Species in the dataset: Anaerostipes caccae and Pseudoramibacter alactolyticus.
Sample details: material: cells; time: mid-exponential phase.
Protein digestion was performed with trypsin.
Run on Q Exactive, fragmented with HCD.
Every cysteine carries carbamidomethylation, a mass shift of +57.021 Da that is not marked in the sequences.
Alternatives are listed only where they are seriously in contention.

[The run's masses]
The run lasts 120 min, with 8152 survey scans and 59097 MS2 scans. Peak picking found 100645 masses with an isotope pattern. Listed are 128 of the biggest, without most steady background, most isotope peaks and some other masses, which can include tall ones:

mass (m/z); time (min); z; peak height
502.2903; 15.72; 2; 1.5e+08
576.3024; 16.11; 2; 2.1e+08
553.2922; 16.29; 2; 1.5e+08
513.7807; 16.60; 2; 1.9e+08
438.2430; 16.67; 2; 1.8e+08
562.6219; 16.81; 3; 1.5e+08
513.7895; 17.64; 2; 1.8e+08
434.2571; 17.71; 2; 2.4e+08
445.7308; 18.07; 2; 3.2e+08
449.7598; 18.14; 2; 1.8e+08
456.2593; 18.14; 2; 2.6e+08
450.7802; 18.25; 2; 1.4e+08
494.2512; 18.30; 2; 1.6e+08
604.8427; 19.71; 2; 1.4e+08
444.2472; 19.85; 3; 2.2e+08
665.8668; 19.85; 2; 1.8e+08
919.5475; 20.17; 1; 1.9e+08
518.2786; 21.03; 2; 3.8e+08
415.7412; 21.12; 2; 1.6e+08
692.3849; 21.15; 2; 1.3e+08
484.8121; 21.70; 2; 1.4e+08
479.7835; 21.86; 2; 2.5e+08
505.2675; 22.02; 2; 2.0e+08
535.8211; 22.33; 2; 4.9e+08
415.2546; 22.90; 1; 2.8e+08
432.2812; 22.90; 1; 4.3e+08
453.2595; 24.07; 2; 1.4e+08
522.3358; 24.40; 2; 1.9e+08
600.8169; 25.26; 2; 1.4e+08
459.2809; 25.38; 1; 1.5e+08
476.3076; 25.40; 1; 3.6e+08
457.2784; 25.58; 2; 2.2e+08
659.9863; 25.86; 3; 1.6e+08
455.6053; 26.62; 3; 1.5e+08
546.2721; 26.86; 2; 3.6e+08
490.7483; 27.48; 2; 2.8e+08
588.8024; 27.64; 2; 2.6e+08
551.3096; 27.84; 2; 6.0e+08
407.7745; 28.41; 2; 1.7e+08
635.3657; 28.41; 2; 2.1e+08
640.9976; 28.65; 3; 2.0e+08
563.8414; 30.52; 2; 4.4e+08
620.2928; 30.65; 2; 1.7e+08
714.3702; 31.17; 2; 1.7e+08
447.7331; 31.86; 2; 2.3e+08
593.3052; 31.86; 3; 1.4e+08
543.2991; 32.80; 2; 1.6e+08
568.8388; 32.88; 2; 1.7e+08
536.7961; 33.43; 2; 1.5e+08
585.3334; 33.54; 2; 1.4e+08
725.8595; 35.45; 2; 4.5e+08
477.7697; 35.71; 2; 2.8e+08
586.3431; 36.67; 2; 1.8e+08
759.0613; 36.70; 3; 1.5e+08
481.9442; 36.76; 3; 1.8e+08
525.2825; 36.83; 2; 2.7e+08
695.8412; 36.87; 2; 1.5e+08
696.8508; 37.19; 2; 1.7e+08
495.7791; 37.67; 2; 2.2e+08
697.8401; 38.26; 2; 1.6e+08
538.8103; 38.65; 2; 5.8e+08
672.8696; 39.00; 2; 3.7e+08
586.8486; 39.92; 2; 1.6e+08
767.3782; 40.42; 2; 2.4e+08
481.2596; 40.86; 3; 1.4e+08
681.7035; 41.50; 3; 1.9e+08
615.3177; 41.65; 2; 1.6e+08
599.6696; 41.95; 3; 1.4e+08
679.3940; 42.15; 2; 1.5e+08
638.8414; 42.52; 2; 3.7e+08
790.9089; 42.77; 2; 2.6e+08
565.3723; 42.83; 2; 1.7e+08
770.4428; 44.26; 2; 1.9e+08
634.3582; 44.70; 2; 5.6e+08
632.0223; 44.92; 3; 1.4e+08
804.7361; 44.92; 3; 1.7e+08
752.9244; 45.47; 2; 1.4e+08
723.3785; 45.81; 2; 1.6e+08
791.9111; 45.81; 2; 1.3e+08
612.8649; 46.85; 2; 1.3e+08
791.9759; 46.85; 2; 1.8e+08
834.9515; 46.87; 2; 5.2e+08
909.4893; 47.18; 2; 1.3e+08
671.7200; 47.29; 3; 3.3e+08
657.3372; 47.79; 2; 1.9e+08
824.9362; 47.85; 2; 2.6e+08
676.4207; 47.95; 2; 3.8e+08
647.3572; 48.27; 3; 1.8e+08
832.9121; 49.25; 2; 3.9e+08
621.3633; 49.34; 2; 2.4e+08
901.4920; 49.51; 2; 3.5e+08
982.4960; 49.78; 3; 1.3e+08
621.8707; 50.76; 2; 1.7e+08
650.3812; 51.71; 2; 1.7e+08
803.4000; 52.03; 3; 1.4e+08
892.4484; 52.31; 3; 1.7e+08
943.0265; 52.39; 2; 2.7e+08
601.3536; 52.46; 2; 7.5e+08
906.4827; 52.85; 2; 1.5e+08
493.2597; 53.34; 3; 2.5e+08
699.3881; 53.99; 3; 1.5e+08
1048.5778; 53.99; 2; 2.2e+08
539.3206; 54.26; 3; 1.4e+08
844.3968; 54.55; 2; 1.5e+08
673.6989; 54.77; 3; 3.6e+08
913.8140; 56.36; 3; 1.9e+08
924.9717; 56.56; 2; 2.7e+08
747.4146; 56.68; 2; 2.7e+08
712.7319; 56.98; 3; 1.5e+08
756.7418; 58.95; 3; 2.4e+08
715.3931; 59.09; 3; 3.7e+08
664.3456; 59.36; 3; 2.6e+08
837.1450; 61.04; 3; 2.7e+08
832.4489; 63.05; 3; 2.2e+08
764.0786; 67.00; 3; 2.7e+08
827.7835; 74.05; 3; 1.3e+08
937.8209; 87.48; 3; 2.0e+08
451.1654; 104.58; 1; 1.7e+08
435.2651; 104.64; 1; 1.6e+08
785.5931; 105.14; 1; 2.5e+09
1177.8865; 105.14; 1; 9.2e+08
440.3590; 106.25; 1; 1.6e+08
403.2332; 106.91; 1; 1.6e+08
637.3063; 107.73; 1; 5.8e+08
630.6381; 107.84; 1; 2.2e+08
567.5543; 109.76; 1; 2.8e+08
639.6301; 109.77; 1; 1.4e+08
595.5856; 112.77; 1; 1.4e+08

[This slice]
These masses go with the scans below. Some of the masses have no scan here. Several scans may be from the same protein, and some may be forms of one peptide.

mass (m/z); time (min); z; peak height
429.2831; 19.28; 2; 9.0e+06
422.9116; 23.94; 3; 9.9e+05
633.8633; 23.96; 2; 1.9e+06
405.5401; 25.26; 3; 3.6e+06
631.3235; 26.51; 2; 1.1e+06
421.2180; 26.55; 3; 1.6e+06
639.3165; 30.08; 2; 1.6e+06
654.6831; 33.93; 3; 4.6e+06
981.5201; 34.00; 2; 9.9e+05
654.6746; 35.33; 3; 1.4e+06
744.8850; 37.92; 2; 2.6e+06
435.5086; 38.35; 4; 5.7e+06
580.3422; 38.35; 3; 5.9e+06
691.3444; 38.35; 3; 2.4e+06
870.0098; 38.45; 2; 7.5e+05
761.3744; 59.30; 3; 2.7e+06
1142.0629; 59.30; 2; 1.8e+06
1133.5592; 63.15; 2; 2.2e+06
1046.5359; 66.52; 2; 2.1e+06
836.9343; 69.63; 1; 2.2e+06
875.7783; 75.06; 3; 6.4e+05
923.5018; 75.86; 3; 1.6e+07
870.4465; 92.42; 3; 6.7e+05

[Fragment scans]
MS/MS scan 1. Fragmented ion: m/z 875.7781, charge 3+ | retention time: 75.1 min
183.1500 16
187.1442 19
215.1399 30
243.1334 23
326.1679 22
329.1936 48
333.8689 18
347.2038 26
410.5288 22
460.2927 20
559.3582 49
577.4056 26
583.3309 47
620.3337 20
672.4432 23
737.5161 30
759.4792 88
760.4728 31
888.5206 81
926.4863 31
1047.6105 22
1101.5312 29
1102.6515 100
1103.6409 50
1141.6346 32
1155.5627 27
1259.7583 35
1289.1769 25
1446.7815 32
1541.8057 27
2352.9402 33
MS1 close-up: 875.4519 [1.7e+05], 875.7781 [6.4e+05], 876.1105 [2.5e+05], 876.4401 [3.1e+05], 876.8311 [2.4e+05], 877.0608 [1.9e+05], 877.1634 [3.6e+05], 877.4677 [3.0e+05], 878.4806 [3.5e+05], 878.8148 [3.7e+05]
Assignments: 347.2038 y3; 460.2927 y4; 559.3582 y5; 672.4432 y6; 759.4792 y7; 888.5206 y8; 1102.6515 y10; 329.1936 y3-H2O; 187.1442 int(TL-CO); 215.1399 int(TL); 243.1334 int(EL)
ID: GLSFDEAM(ox)EELQGVTLESIVIATR as its M+1 isotope (prob. 0.90)
Protein: Glycerol-3-phosphate dehydrogenase (ANACAC_02734, B0MGL6, Anaerostipes caccae)

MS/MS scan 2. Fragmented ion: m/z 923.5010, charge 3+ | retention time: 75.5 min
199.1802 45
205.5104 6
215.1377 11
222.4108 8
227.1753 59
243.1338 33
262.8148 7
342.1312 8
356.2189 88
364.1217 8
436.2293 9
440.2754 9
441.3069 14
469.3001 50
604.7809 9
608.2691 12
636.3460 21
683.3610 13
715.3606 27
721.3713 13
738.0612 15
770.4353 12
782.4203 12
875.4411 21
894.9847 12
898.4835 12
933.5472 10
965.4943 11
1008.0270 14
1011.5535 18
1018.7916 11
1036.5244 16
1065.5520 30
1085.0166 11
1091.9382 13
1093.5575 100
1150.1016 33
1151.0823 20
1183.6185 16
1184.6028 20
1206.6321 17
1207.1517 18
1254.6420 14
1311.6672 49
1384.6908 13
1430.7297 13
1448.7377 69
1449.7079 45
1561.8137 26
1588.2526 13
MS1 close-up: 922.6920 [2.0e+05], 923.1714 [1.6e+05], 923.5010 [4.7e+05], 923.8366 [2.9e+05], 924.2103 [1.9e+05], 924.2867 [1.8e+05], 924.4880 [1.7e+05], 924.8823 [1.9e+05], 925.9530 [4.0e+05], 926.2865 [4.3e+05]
Assignments: 436.2293 y4; 636.3460 y6; 898.4835 y8; 1011.5535 y9; 1183.6185 y11; 1254.6420 y12; 1311.6672 y13; 1448.7377 y14; 1561.8137 y15; 894.9847 y17++; 1008.0270 y19++; 1036.5244 y20++; 1093.5575 y22++; 1150.1016 y23++; 1206.6321 y24++; 227.1753 b2; 356.2189 b3; 469.3001 b4; 1430.7297 y14-H2O; 199.1802 a2; 441.3069 a4; 215.1377 int(LE-CO); 243.1338 int(LE)
ID: LLELIGGGPENIIHGAGDLYVTVFGGR as its M+1 isotope (prob. 0.99)
Protein: Glycerol-3-phosphate dehydrogenase (ANACAC_02734, B0MGL6, Anaerostipes caccae)

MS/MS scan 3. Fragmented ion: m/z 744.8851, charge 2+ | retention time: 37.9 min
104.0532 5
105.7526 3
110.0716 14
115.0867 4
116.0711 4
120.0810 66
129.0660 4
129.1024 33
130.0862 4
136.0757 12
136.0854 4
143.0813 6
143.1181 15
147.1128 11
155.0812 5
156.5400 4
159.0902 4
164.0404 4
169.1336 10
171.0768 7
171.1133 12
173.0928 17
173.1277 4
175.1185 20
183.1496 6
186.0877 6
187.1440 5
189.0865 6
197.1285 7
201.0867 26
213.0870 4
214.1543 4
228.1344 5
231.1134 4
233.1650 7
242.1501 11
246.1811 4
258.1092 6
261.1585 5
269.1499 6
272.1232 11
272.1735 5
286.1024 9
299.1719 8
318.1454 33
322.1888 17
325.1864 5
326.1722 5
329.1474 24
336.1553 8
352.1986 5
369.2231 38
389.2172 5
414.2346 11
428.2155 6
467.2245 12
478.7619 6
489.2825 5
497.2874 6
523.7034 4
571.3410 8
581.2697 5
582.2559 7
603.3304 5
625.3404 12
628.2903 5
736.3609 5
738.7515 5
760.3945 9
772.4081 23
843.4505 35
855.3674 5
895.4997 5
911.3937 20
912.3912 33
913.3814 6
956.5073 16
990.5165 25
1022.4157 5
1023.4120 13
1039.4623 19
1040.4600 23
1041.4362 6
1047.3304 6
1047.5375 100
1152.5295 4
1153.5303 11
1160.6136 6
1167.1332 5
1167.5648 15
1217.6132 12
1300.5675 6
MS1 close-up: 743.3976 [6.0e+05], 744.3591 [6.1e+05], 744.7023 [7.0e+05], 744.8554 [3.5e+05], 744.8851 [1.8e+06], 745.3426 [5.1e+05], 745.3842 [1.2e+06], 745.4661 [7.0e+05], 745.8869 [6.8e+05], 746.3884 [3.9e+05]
Assignments: 175.1185 y1; 272.1735 y2; 369.2231 y3; 497.2874 y4; 625.3404 y5; 772.4081 y6; 843.4505 y7; 990.5165 y8; 1047.5375 y9; 1160.6136 y10; 201.0867 b2; 272.1232 b3; 329.1474 b4; 1217.6132 b12; 352.1986 y3-NH3; 173.0928 a2; 736.3609 p-NH3++; 129.0660 int(AG); 143.1181 int(GI-CO); 171.1133 int(GI); 228.1344 int(GIG); 242.1501 int(AGI); 258.1092 int(EAG); 299.1719 int(AGIG); 389.2172 int(IGFA); 120.0810 F immonium
ID: AEAGIGFAFQQPPR (prob. 0.99)
Protein: FeS assembly ATPase SufC (ANACAC_00901, B0MBW1, Anaerostipes caccae)
Probable co-eluting peptide: STFLQGSWNYER, 2+, precursor 744.35. Ions: 189.0865 b2; 336.1553 b3; 467.2245 y3; 581.2697 y4; 911.3937 y7; 1039.4623 y8

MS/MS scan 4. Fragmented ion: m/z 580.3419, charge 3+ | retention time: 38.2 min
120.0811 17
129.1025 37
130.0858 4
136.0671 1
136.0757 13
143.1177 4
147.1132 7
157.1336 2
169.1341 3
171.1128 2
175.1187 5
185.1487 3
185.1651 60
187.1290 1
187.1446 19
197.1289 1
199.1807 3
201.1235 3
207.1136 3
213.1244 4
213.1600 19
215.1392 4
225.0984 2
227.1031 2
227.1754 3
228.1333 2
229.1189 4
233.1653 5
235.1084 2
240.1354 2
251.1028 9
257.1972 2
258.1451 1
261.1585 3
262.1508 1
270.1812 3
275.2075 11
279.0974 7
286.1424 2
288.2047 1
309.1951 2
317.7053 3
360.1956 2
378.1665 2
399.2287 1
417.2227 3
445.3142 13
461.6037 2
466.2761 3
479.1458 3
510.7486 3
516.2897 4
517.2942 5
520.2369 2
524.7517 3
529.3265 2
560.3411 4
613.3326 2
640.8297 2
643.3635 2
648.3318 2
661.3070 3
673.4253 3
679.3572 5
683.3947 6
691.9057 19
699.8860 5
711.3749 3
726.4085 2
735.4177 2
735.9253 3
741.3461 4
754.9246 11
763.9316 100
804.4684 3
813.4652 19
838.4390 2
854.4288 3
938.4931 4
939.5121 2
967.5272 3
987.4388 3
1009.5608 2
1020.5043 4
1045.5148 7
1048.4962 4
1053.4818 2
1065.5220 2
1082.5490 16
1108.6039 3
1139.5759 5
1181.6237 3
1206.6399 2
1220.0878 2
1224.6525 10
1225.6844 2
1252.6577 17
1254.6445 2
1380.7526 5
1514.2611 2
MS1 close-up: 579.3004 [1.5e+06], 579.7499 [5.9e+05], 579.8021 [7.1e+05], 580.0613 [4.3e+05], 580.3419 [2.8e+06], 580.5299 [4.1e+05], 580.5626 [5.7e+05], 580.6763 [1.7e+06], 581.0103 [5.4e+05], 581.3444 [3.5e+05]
Assignments: 147.1132 y1; 275.2075 y2; 445.3142 y4; 560.3411 y5; 673.4253 y6; 529.3265 y9++; 691.9057 y12++; 735.4177 y13++; 763.9316 y14++; 813.4652 y15++; 213.1600 b2; 270.1812 b3; 129.1025 y1-H2O; 130.0858 y1-NH3; 257.1972 y2-H2O; 683.3947 y12-NH3++; 726.4085 y13-H2O++; 754.9246 y14-H2O++; 804.4684 y15-H2O++; 185.1651 a2; 143.1177 int(GL-CO); 171.1128 int(GL); 199.1807 int(II-CO); 201.1235 int(LD-CO); 227.1754 int(II); 229.1189 int(LD); 286.1424 int(IDG); 735.9253 y13++ iso1
ID: LVGSPLDRDIIDGLKK (prob. 0.99)
Protein: Glycerol-3-phosphate dehydrogenase (ANACAC_02734, B0MGL6, Anaerostipes caccae)

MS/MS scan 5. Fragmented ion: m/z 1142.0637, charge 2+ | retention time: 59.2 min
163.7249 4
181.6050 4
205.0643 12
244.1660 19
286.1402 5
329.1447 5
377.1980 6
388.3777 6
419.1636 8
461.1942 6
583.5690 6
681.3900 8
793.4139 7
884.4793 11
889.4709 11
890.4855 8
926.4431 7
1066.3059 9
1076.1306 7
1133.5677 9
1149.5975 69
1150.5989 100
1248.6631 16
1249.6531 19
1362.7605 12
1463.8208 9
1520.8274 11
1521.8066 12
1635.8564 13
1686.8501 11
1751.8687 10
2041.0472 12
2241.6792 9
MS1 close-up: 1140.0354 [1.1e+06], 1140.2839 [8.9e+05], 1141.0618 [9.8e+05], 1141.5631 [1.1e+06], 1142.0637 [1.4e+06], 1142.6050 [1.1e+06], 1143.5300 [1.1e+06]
Assignments: 889.4709 y7; 1149.5975 y9; 1248.6631 y10; 681.3900 y11++; 205.0643 b2; 419.1636 b4; 1150.5989 y9 iso1
ID: GM(ox)VDLDDGTLVPYPVIFEER as its M+2 isotope (prob. 0.90)
Protein: Glycerol-3-phosphate dehydrogenase (ANACAC_02734, B0MGL6, Anaerostipes caccae)

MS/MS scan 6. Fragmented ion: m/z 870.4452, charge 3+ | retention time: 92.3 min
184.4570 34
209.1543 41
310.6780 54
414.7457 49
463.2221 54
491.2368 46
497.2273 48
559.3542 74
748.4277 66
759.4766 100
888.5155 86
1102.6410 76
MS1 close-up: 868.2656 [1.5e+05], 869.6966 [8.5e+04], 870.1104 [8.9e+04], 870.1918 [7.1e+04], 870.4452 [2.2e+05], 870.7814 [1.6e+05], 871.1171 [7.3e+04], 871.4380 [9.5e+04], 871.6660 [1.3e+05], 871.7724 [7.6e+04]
Assignments: 559.3542 y5; 759.4766 y7; 888.5155 y8; 1102.6410 y10; 463.2221 int(LSFD)
ID: GLSFDEAMEELQGVTLESIVIATR as its M+1 isotope (prob. 0.60); none of these (prob. 0.40)
Protein: Glycerol-3-phosphate dehydrogenase (ANACAC_02734, B0MGL6, Anaerostipes caccae), if the peptide is right

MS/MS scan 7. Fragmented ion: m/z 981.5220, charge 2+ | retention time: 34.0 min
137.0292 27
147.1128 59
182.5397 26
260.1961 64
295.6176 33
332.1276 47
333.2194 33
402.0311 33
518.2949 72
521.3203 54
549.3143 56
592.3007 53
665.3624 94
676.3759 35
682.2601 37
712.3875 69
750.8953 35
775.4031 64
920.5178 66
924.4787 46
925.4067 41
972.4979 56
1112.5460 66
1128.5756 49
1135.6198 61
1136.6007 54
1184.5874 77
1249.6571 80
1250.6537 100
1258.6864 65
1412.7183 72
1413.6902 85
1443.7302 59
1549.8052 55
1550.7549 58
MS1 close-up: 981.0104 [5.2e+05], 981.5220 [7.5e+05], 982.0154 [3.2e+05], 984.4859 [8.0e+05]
Assignments: 147.1128 y1; 333.2194 y3; 518.2949 y5; 665.3624 y6; 920.5178 y9; 1135.6198 y11; 1249.6571 y12; 1412.7183 y13; 1549.8052 y14; 775.4031 y14++; 924.4787 y17++; 549.3143 b5; 712.3875 b6; 1112.5460 b10; 592.3007 b11++; 1443.7302 b13; 750.8953 b14++; 521.3203 a5; 972.4979 p-NH3++; 1250.6537 y12 iso1
ID: IGIQHYNSQAALFGQSVK as its M+1 isotope (prob. 0.99)
Protein: Glycerol-3-phosphate dehydrogenase (ANACAC_02734, B0MGL6, Anaerostipes caccae)

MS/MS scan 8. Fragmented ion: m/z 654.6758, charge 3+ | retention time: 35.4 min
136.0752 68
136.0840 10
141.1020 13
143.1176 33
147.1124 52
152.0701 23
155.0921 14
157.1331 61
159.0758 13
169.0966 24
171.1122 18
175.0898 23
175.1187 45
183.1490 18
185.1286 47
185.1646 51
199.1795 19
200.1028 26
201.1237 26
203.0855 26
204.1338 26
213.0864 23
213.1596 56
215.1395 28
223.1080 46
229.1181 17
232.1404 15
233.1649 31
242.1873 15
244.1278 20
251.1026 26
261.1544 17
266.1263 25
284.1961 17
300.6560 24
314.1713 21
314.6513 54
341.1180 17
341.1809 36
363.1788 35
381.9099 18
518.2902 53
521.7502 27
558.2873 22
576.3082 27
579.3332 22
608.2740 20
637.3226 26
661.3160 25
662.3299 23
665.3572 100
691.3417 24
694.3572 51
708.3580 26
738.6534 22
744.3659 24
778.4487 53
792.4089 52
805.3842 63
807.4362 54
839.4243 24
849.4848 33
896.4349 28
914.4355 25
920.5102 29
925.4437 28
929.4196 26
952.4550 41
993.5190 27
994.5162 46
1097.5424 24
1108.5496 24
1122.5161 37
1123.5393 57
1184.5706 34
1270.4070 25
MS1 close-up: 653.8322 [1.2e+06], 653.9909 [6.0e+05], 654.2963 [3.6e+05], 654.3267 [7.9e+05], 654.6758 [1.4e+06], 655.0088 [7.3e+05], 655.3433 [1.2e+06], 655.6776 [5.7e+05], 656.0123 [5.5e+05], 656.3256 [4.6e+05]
Assignments: 147.1124 y1; 518.2902 y5; 665.3572 y6; 778.4487 y7; 849.4848 y8; 920.5102 y9; 171.1122 b2; 284.1961 b3; 914.4355 b8; 521.7502 b9++; 1184.5706 b11; 694.3572 b6-H2O; 896.4349 b8-H2O; 143.1176 a2; 136.0752 Y immonium
ID: IGIQHYN(deam)SQAALFGQSVK (prob. 0.70); IGIQ(deam)HYNSQAALFGQSVK (prob. 0.25)
Protein: Glycerol-3-phosphate dehydrogenase (ANACAC_02734, B0MGL6, Anaerostipes caccae)

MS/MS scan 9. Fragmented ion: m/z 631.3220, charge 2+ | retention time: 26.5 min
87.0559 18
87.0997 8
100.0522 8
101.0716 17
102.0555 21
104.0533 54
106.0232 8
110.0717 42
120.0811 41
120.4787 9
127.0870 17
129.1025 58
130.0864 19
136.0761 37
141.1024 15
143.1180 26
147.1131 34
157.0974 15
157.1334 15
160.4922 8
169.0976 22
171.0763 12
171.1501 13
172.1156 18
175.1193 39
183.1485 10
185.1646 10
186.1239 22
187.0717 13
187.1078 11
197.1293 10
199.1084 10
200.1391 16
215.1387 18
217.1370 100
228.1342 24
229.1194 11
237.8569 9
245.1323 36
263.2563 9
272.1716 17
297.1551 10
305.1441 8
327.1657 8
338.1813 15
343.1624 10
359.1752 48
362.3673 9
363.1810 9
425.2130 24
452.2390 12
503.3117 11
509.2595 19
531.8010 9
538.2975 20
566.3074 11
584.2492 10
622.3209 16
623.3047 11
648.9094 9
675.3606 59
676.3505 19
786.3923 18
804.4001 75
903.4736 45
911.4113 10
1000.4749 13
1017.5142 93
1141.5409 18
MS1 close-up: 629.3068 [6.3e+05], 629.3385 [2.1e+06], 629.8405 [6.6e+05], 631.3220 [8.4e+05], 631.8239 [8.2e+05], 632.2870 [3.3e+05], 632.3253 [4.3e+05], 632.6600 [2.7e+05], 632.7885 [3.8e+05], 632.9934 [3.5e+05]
Assignments: 175.1193 y1; 338.1813 y2; 425.2130 y3; 538.2975 y4; 675.3606 y5; 804.4001 y6; 903.4736 y7; 452.2390 y7++; 1017.5142 y8; 509.2595 y8++; 245.1323 b2; 359.1752 b3; 786.3923 y6-H2O; 217.1370 a2; 622.3209 p-H2O++; 200.1391 int(LN-CO); 228.1342 int(LN); 229.1194 int(VE); 343.1624 int(NVE); 87.0559 N immonium; 102.0555 E immonium; 104.0533 M immonium; 110.0717 H immonium; 136.0761 Y immonium
ID: MLNVEHLSYR (prob. 0.99)
Protein: FeS assembly ATPase SufC (ANACAC_00901, B0MBW1, Anaerostipes caccae)

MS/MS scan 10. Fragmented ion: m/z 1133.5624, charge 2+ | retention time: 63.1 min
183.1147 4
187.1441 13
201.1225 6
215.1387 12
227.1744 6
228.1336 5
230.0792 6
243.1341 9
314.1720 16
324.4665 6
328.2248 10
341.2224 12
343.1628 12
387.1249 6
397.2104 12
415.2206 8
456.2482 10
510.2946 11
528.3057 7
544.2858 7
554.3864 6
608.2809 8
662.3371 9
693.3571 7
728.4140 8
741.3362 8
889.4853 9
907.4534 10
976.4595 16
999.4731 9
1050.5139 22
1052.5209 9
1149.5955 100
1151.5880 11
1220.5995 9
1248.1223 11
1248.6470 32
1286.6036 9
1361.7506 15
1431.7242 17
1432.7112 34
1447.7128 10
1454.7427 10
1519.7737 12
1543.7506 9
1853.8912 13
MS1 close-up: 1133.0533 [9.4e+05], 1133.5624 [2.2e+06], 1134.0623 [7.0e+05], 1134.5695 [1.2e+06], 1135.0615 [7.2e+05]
Assignments: 693.3571 y5; 889.4853 y7; 1052.5209 y8; 1149.5955 y9; 1248.6470 y10; 1361.7506 y11
ID: GMVDLDDGTLVPYPVIFEER as its M+1 isotope (prob. 0.90)
Protein: Glycerol-3-phosphate dehydrogenase (ANACAC_02734, B0MGL6, Anaerostipes caccae)

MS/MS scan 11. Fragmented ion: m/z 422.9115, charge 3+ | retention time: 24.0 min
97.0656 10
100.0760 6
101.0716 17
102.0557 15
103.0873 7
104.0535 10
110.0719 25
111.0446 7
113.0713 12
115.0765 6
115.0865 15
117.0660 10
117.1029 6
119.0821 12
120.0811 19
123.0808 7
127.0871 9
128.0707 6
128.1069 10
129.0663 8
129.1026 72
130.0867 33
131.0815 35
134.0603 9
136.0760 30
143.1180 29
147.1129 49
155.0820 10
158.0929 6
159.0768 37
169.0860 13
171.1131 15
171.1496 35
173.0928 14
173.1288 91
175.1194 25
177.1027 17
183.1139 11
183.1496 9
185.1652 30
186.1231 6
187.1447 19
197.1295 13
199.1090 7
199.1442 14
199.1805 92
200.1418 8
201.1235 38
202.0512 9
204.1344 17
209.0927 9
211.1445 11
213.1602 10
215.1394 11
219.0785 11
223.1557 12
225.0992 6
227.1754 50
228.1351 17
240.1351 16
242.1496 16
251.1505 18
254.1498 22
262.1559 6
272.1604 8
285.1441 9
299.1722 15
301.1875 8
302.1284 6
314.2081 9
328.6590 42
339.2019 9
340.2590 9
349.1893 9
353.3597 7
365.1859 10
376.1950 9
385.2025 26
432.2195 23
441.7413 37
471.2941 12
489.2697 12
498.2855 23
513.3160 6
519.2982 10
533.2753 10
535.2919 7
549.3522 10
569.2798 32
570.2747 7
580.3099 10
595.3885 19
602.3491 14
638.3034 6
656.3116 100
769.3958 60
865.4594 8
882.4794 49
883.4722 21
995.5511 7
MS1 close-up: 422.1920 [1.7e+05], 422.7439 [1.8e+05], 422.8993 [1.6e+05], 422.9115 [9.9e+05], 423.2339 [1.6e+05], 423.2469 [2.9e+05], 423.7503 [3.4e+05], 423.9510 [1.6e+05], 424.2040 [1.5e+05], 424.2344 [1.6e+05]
Assignments: 175.1194 y1; 432.2195 y3; 569.2798 y4; 285.1441 y4++; 656.3116 y5; 328.6590 y5++; 769.3958 y6; 385.2025 y6++; 882.4794 y7; 441.7413 y7++; 498.2855 y8++; 159.0768 b2; 272.1604 b3; 158.0929 y1-NH3; 638.3034 y5-H2O; 376.1950 y6-H2O++; 865.4594 y7-NH3; 254.1498 b3-H2O; 131.0815 a2; 314.2081 int(SLI); 340.2590 int(LIL); 101.0716 Q immonium; 102.0557 E immonium; 110.0719 H immonium
ID: ASLILISHQER (prob. 0.99)
Protein: FeS assembly ATPase SufC (ANACAC_00901, B0MBW1, Anaerostipes caccae)

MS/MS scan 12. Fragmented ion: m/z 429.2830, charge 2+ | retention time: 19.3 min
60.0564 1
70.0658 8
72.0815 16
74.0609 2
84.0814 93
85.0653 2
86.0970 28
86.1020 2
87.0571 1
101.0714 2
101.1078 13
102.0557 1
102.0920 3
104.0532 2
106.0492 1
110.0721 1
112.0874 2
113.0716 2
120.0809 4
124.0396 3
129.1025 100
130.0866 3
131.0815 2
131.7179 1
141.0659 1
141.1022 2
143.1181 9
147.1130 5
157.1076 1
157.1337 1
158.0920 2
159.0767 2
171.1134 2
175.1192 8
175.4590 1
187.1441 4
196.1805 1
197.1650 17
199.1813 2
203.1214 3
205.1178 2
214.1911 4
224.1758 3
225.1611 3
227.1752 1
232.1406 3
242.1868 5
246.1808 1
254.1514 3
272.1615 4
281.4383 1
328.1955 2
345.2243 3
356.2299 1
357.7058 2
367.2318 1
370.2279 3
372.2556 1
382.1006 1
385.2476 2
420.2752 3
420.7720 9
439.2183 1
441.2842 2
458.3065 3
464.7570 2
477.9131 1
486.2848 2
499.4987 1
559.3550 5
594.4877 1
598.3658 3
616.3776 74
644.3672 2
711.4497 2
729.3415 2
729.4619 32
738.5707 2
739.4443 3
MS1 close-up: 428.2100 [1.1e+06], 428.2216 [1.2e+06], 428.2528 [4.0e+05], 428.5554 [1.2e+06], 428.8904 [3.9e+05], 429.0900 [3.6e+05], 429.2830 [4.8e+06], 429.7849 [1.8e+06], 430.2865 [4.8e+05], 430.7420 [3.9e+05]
Assignments: 175.1192 y1; 232.1406 y2; 345.2243 y3; 458.3065 y4; 559.3550 y5; 616.3776 y6; 729.4619 y7; 242.1868 b2; 157.1076 y1-H2O; 158.0920 y1-NH3; 328.1955 y3-NH3; 441.2842 y4-NH3; 598.3658 y6-H2O; 711.4497 y7-H2O; 356.2299 y7-H2O++; 224.1758 b2-H2O; 225.1611 b2-NH3; 101.1078 a1; 214.1911 a2; 420.2752 p-H2O++; 420.7720 p-NH3++; 254.1514 int(IGT-H2O); 272.1615 int(IGT); 385.2476 int(IGTL); 74.0609 T immonium; 84.0814 K-NH3 immonium; 86.0970 L/I immonium; 112.0874 R-NH3 immonium
ID: KIGTLLGR (prob. 0.99)
Protein: Glycerol-3-phosphate dehydrogenase (ANACAC_02734, B0MGL6, Anaerostipes caccae)

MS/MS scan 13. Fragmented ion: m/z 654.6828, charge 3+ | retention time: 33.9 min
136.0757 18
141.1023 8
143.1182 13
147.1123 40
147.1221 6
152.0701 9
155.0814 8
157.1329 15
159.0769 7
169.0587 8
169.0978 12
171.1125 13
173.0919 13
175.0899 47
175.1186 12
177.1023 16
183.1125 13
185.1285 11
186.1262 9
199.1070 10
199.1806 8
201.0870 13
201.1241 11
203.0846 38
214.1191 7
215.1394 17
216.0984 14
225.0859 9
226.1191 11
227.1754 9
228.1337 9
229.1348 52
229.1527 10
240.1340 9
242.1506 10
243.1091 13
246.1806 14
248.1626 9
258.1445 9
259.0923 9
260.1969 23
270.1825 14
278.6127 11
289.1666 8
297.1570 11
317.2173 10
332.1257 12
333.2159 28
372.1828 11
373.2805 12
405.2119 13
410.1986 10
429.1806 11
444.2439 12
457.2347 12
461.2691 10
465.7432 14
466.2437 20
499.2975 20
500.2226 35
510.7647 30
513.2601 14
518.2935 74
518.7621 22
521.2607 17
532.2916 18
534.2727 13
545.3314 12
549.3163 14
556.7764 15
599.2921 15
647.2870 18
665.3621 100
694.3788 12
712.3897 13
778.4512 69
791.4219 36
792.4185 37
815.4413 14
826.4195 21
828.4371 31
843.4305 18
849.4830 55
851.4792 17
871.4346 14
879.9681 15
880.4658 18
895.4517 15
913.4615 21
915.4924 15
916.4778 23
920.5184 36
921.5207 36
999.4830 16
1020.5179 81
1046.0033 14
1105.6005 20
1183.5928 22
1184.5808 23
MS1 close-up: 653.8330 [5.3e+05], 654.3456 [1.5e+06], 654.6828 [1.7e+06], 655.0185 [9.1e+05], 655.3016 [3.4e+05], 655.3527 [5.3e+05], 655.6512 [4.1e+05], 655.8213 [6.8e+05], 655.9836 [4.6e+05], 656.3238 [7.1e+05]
Assignments: 147.1123 y1; 246.1806 y2; 333.2159 y3; 461.2691 y4; 518.2935 y5; 665.3621 y6; 778.4512 y7; 849.4830 y8; 920.5184 y9; 171.1125 b2; 549.3163 b5; 712.3897 b6; 826.4195 b7; 913.4615 b8; 457.2347 b8++; 521.2607 b9++; 556.7764 b10++; 1183.5928 b11; 229.1527 y2-NH3; 444.2439 y4-NH3; 532.2916 b5-NH3; 694.3788 b6-H2O; 895.4517 b8-H2O; 143.1182 a2; 136.0757 Y immonium; 921.5207 y9 iso1
ID: IGIQHYNSQAALFGQSVK as its M+1 isotope (prob. 0.99)
Protein: Glycerol-3-phosphate dehydrogenase (ANACAC_02734, B0MGL6, Anaerostipes caccae)

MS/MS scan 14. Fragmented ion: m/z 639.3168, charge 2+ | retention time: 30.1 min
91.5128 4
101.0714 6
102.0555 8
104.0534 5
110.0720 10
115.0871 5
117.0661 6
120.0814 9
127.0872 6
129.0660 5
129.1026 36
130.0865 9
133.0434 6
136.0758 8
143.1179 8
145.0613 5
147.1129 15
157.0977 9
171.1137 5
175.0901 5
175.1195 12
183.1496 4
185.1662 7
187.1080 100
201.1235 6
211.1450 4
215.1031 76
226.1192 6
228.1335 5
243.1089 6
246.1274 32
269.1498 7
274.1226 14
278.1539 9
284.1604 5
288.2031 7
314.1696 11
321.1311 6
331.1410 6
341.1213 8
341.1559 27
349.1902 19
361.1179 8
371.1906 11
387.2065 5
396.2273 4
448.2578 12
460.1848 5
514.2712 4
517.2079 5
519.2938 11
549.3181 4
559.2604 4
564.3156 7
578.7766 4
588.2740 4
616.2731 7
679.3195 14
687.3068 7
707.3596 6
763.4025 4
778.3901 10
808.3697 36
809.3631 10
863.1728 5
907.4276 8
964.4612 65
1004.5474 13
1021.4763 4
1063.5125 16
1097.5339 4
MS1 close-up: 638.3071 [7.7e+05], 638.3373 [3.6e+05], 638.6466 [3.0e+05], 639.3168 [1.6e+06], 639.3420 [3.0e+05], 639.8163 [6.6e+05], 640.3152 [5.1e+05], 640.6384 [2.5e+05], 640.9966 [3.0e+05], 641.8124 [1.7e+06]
Assignments: 147.1129 y1; 278.1539 y2; 349.1902 y3; 448.2578 y4; 519.2938 y5; 679.3195 y6; 808.3697 y7; 907.4276 y8; 964.4612 y9; 1063.5125 y10; 215.1031 b2; 314.1696 b3; 371.1906 b4; 129.1026 y1-H2O; 130.0865 y1-NH3; 187.1080 a2; 143.1179 int(AV-CO); 157.0977 int(VG); 171.1137 int(AV); 331.1410 int(CAV); 361.1179 int(ECA); 460.1848 int(VECA); 102.0555 E immonium; 104.0534 M immonium; 133.0434 C(cam) immonium
ID: DVVGVECAVAMK (prob. 0.99)
Protein: Glycerol-3-phosphate dehydrogenase (ANACAC_02734, B0MGL6, Anaerostipes caccae)

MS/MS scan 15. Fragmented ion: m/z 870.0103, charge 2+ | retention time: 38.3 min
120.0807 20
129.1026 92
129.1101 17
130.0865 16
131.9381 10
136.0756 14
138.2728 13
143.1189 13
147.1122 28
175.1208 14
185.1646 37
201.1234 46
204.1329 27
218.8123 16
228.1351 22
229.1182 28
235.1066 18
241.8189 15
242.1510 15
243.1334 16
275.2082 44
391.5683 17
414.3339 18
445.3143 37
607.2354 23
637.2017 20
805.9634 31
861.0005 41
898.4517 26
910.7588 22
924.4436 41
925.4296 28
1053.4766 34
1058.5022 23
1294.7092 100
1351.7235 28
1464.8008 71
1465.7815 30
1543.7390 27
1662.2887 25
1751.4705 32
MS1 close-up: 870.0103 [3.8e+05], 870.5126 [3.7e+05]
Same neutral mass as scan 4, at another charge and at about the same time. Shared peaks include scan 4's y1, y2 and y4.
Assignments: 147.1122 y1; 275.2082 y2; 445.3143 y4; 1294.7092 b12; 1351.7235 b13; 1464.8008 b14; 129.1026 y1-H2O; 130.0865 y1-NH3; 185.1646 a2; 861.0005 p-H2O++
ID: LVGSPLDRDIIDGLKK (prob. 0.90)
Protein: Glycerol-3-phosphate dehydrogenase (ANACAC_02734, B0MGL6, Anaerostipes caccae)

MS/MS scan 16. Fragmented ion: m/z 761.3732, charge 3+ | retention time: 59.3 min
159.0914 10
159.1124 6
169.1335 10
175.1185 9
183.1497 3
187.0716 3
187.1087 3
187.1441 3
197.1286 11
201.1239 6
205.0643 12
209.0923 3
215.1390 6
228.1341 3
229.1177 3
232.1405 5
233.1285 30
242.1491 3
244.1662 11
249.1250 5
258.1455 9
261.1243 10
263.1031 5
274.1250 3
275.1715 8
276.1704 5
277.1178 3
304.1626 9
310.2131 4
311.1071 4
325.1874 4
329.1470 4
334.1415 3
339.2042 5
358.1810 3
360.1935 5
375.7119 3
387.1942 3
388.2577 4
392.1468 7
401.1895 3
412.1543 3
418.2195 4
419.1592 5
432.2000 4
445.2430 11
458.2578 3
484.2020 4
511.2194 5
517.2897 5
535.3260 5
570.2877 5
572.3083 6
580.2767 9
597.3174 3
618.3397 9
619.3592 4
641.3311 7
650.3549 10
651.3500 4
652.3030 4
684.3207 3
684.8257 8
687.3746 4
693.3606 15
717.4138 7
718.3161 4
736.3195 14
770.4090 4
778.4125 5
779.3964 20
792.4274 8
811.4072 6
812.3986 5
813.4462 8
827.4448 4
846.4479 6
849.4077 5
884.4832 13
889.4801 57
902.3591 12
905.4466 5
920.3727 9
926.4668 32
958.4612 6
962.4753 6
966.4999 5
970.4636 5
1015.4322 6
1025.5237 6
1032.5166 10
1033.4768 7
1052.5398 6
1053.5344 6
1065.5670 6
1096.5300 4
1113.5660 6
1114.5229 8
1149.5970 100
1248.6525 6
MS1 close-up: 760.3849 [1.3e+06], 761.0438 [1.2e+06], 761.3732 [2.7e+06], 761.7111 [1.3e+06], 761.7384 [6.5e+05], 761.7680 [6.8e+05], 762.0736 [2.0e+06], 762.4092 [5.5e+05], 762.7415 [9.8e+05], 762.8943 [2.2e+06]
Assignments: 175.1185 y1; 304.1626 y2; 580.2767 y4; 693.3606 y5; 792.4274 y6; 889.4801 y7; 445.2430 y7++; 1052.5398 y8; 1149.5970 y9; 1248.6525 y10; 205.0643 b2; 419.1592 b4; 920.3727 b9; 902.3591 b9-H2O; 1015.4322 b10-H2O; 1114.5229 b11-H2O; 310.2131 int(LVP); 360.1935 int(VPY); 1053.5344 y8 iso1
ID: GM(ox)VDLDDGTLVPYPVIFEER as its M+1 isotope (prob. 0.99)
Protein: Glycerol-3-phosphate dehydrogenase (ANACAC_02734, B0MGL6, Anaerostipes caccae)

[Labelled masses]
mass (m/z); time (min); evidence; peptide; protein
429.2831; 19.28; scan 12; KIGTLLGR; Glycerol-3-phosphate dehydrogenase (B0MGL6)
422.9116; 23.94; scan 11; ASLILISHQER; FeS assembly ATPase SufC (B0MBW1)
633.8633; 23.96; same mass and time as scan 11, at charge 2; ASLILISHQER; FeS assembly ATPase SufC (B0MBW1)
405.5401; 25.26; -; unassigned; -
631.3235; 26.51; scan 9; MLNVEHLSYR; FeS assembly ATPase SufC (B0MBW1)
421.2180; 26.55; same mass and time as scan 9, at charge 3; MLNVEHLSYR; FeS assembly ATPase SufC (B0MBW1)
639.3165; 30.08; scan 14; DVVGVECAVAMK; Glycerol-3-phosphate dehydrogenase (B0MGL6)
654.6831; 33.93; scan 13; IGIQHYNSQAALFGQSVK as its M+1 isotope; Glycerol-3-phosphate dehydrogenase (B0MGL6)
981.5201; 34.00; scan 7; IGIQHYNSQAALFGQSVK as its M+1 isotope; Glycerol-3-phosphate dehydrogenase (B0MGL6)
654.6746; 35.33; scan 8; IGIQHYN(deam)SQAALFGQSVK (site uncertain); Glycerol-3-phosphate dehydrogenase (B0MGL6)
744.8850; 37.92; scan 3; AEAGIGFAFQQPPR; FeS assembly ATPase SufC (B0MBW1)
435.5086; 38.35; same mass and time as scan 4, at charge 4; LVGSPLDRDIIDGLKK; Glycerol-3-phosphate dehydrogenase (B0MGL6)
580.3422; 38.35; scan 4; LVGSPLDRDIIDGLKK; Glycerol-3-phosphate dehydrogenase (B0MGL6)
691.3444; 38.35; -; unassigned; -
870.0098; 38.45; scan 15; LVGSPLDRDIIDGLKK; Glycerol-3-phosphate dehydrogenase (B0MGL6)
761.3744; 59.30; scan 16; GM(ox)VDLDDGTLVPYPVIFEER as its M+1 isotope; Glycerol-3-phosphate dehydrogenase (B0MGL6)
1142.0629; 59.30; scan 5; GM(ox)VDLDDGTLVPYPVIFEER as its M+2 isotope; Glycerol-3-phosphate dehydrogenase (B0MGL6)
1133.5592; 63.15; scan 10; GMVDLDDGTLVPYPVIFEER as its M+1 isotope; Glycerol-3-phosphate dehydrogenase (B0MGL6)
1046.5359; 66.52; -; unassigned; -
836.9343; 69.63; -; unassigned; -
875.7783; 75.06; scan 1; GLSFDEAM(ox)EELQGVTLESIVIATR as its M+1 isotope; Glycerol-3-phosphate dehydrogenase (B0MGL6)
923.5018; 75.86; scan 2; LLELIGGGPENIIHGAGDLYVTVFGGR as its M+1 isotope; Glycerol-3-phosphate dehydrogenase (B0MGL6)
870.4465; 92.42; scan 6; GLSFDEAMEELQGVTLESIVIATR as its M+1 isotope (uncertain); Glycerol-3-phosphate dehydrogenase (B0MGL6), if the peptide is right

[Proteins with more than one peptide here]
- Scans 1, 2, 4, 5, 7, 8, 10, 12, 13, 14, 15 and 16: 7 peptides of Glycerol-3-phosphate dehydrogenase (ANACAC_02734, B0MGL6, Anaerostipes caccae). These scans cover residues 29-44, 109-128, 186-197, 218-235, 240-266 and 269-300 of its 347 residues. Scan 6 may belong here too.
- Scans 3, 9 and 11: 3 peptides of FeS assembly ATPase SufC (ANACAC_00901, B0MBW1, Anaerostipes caccae). These scans cover residues 1-10, 78-91 and 188-198 of its 241 residues.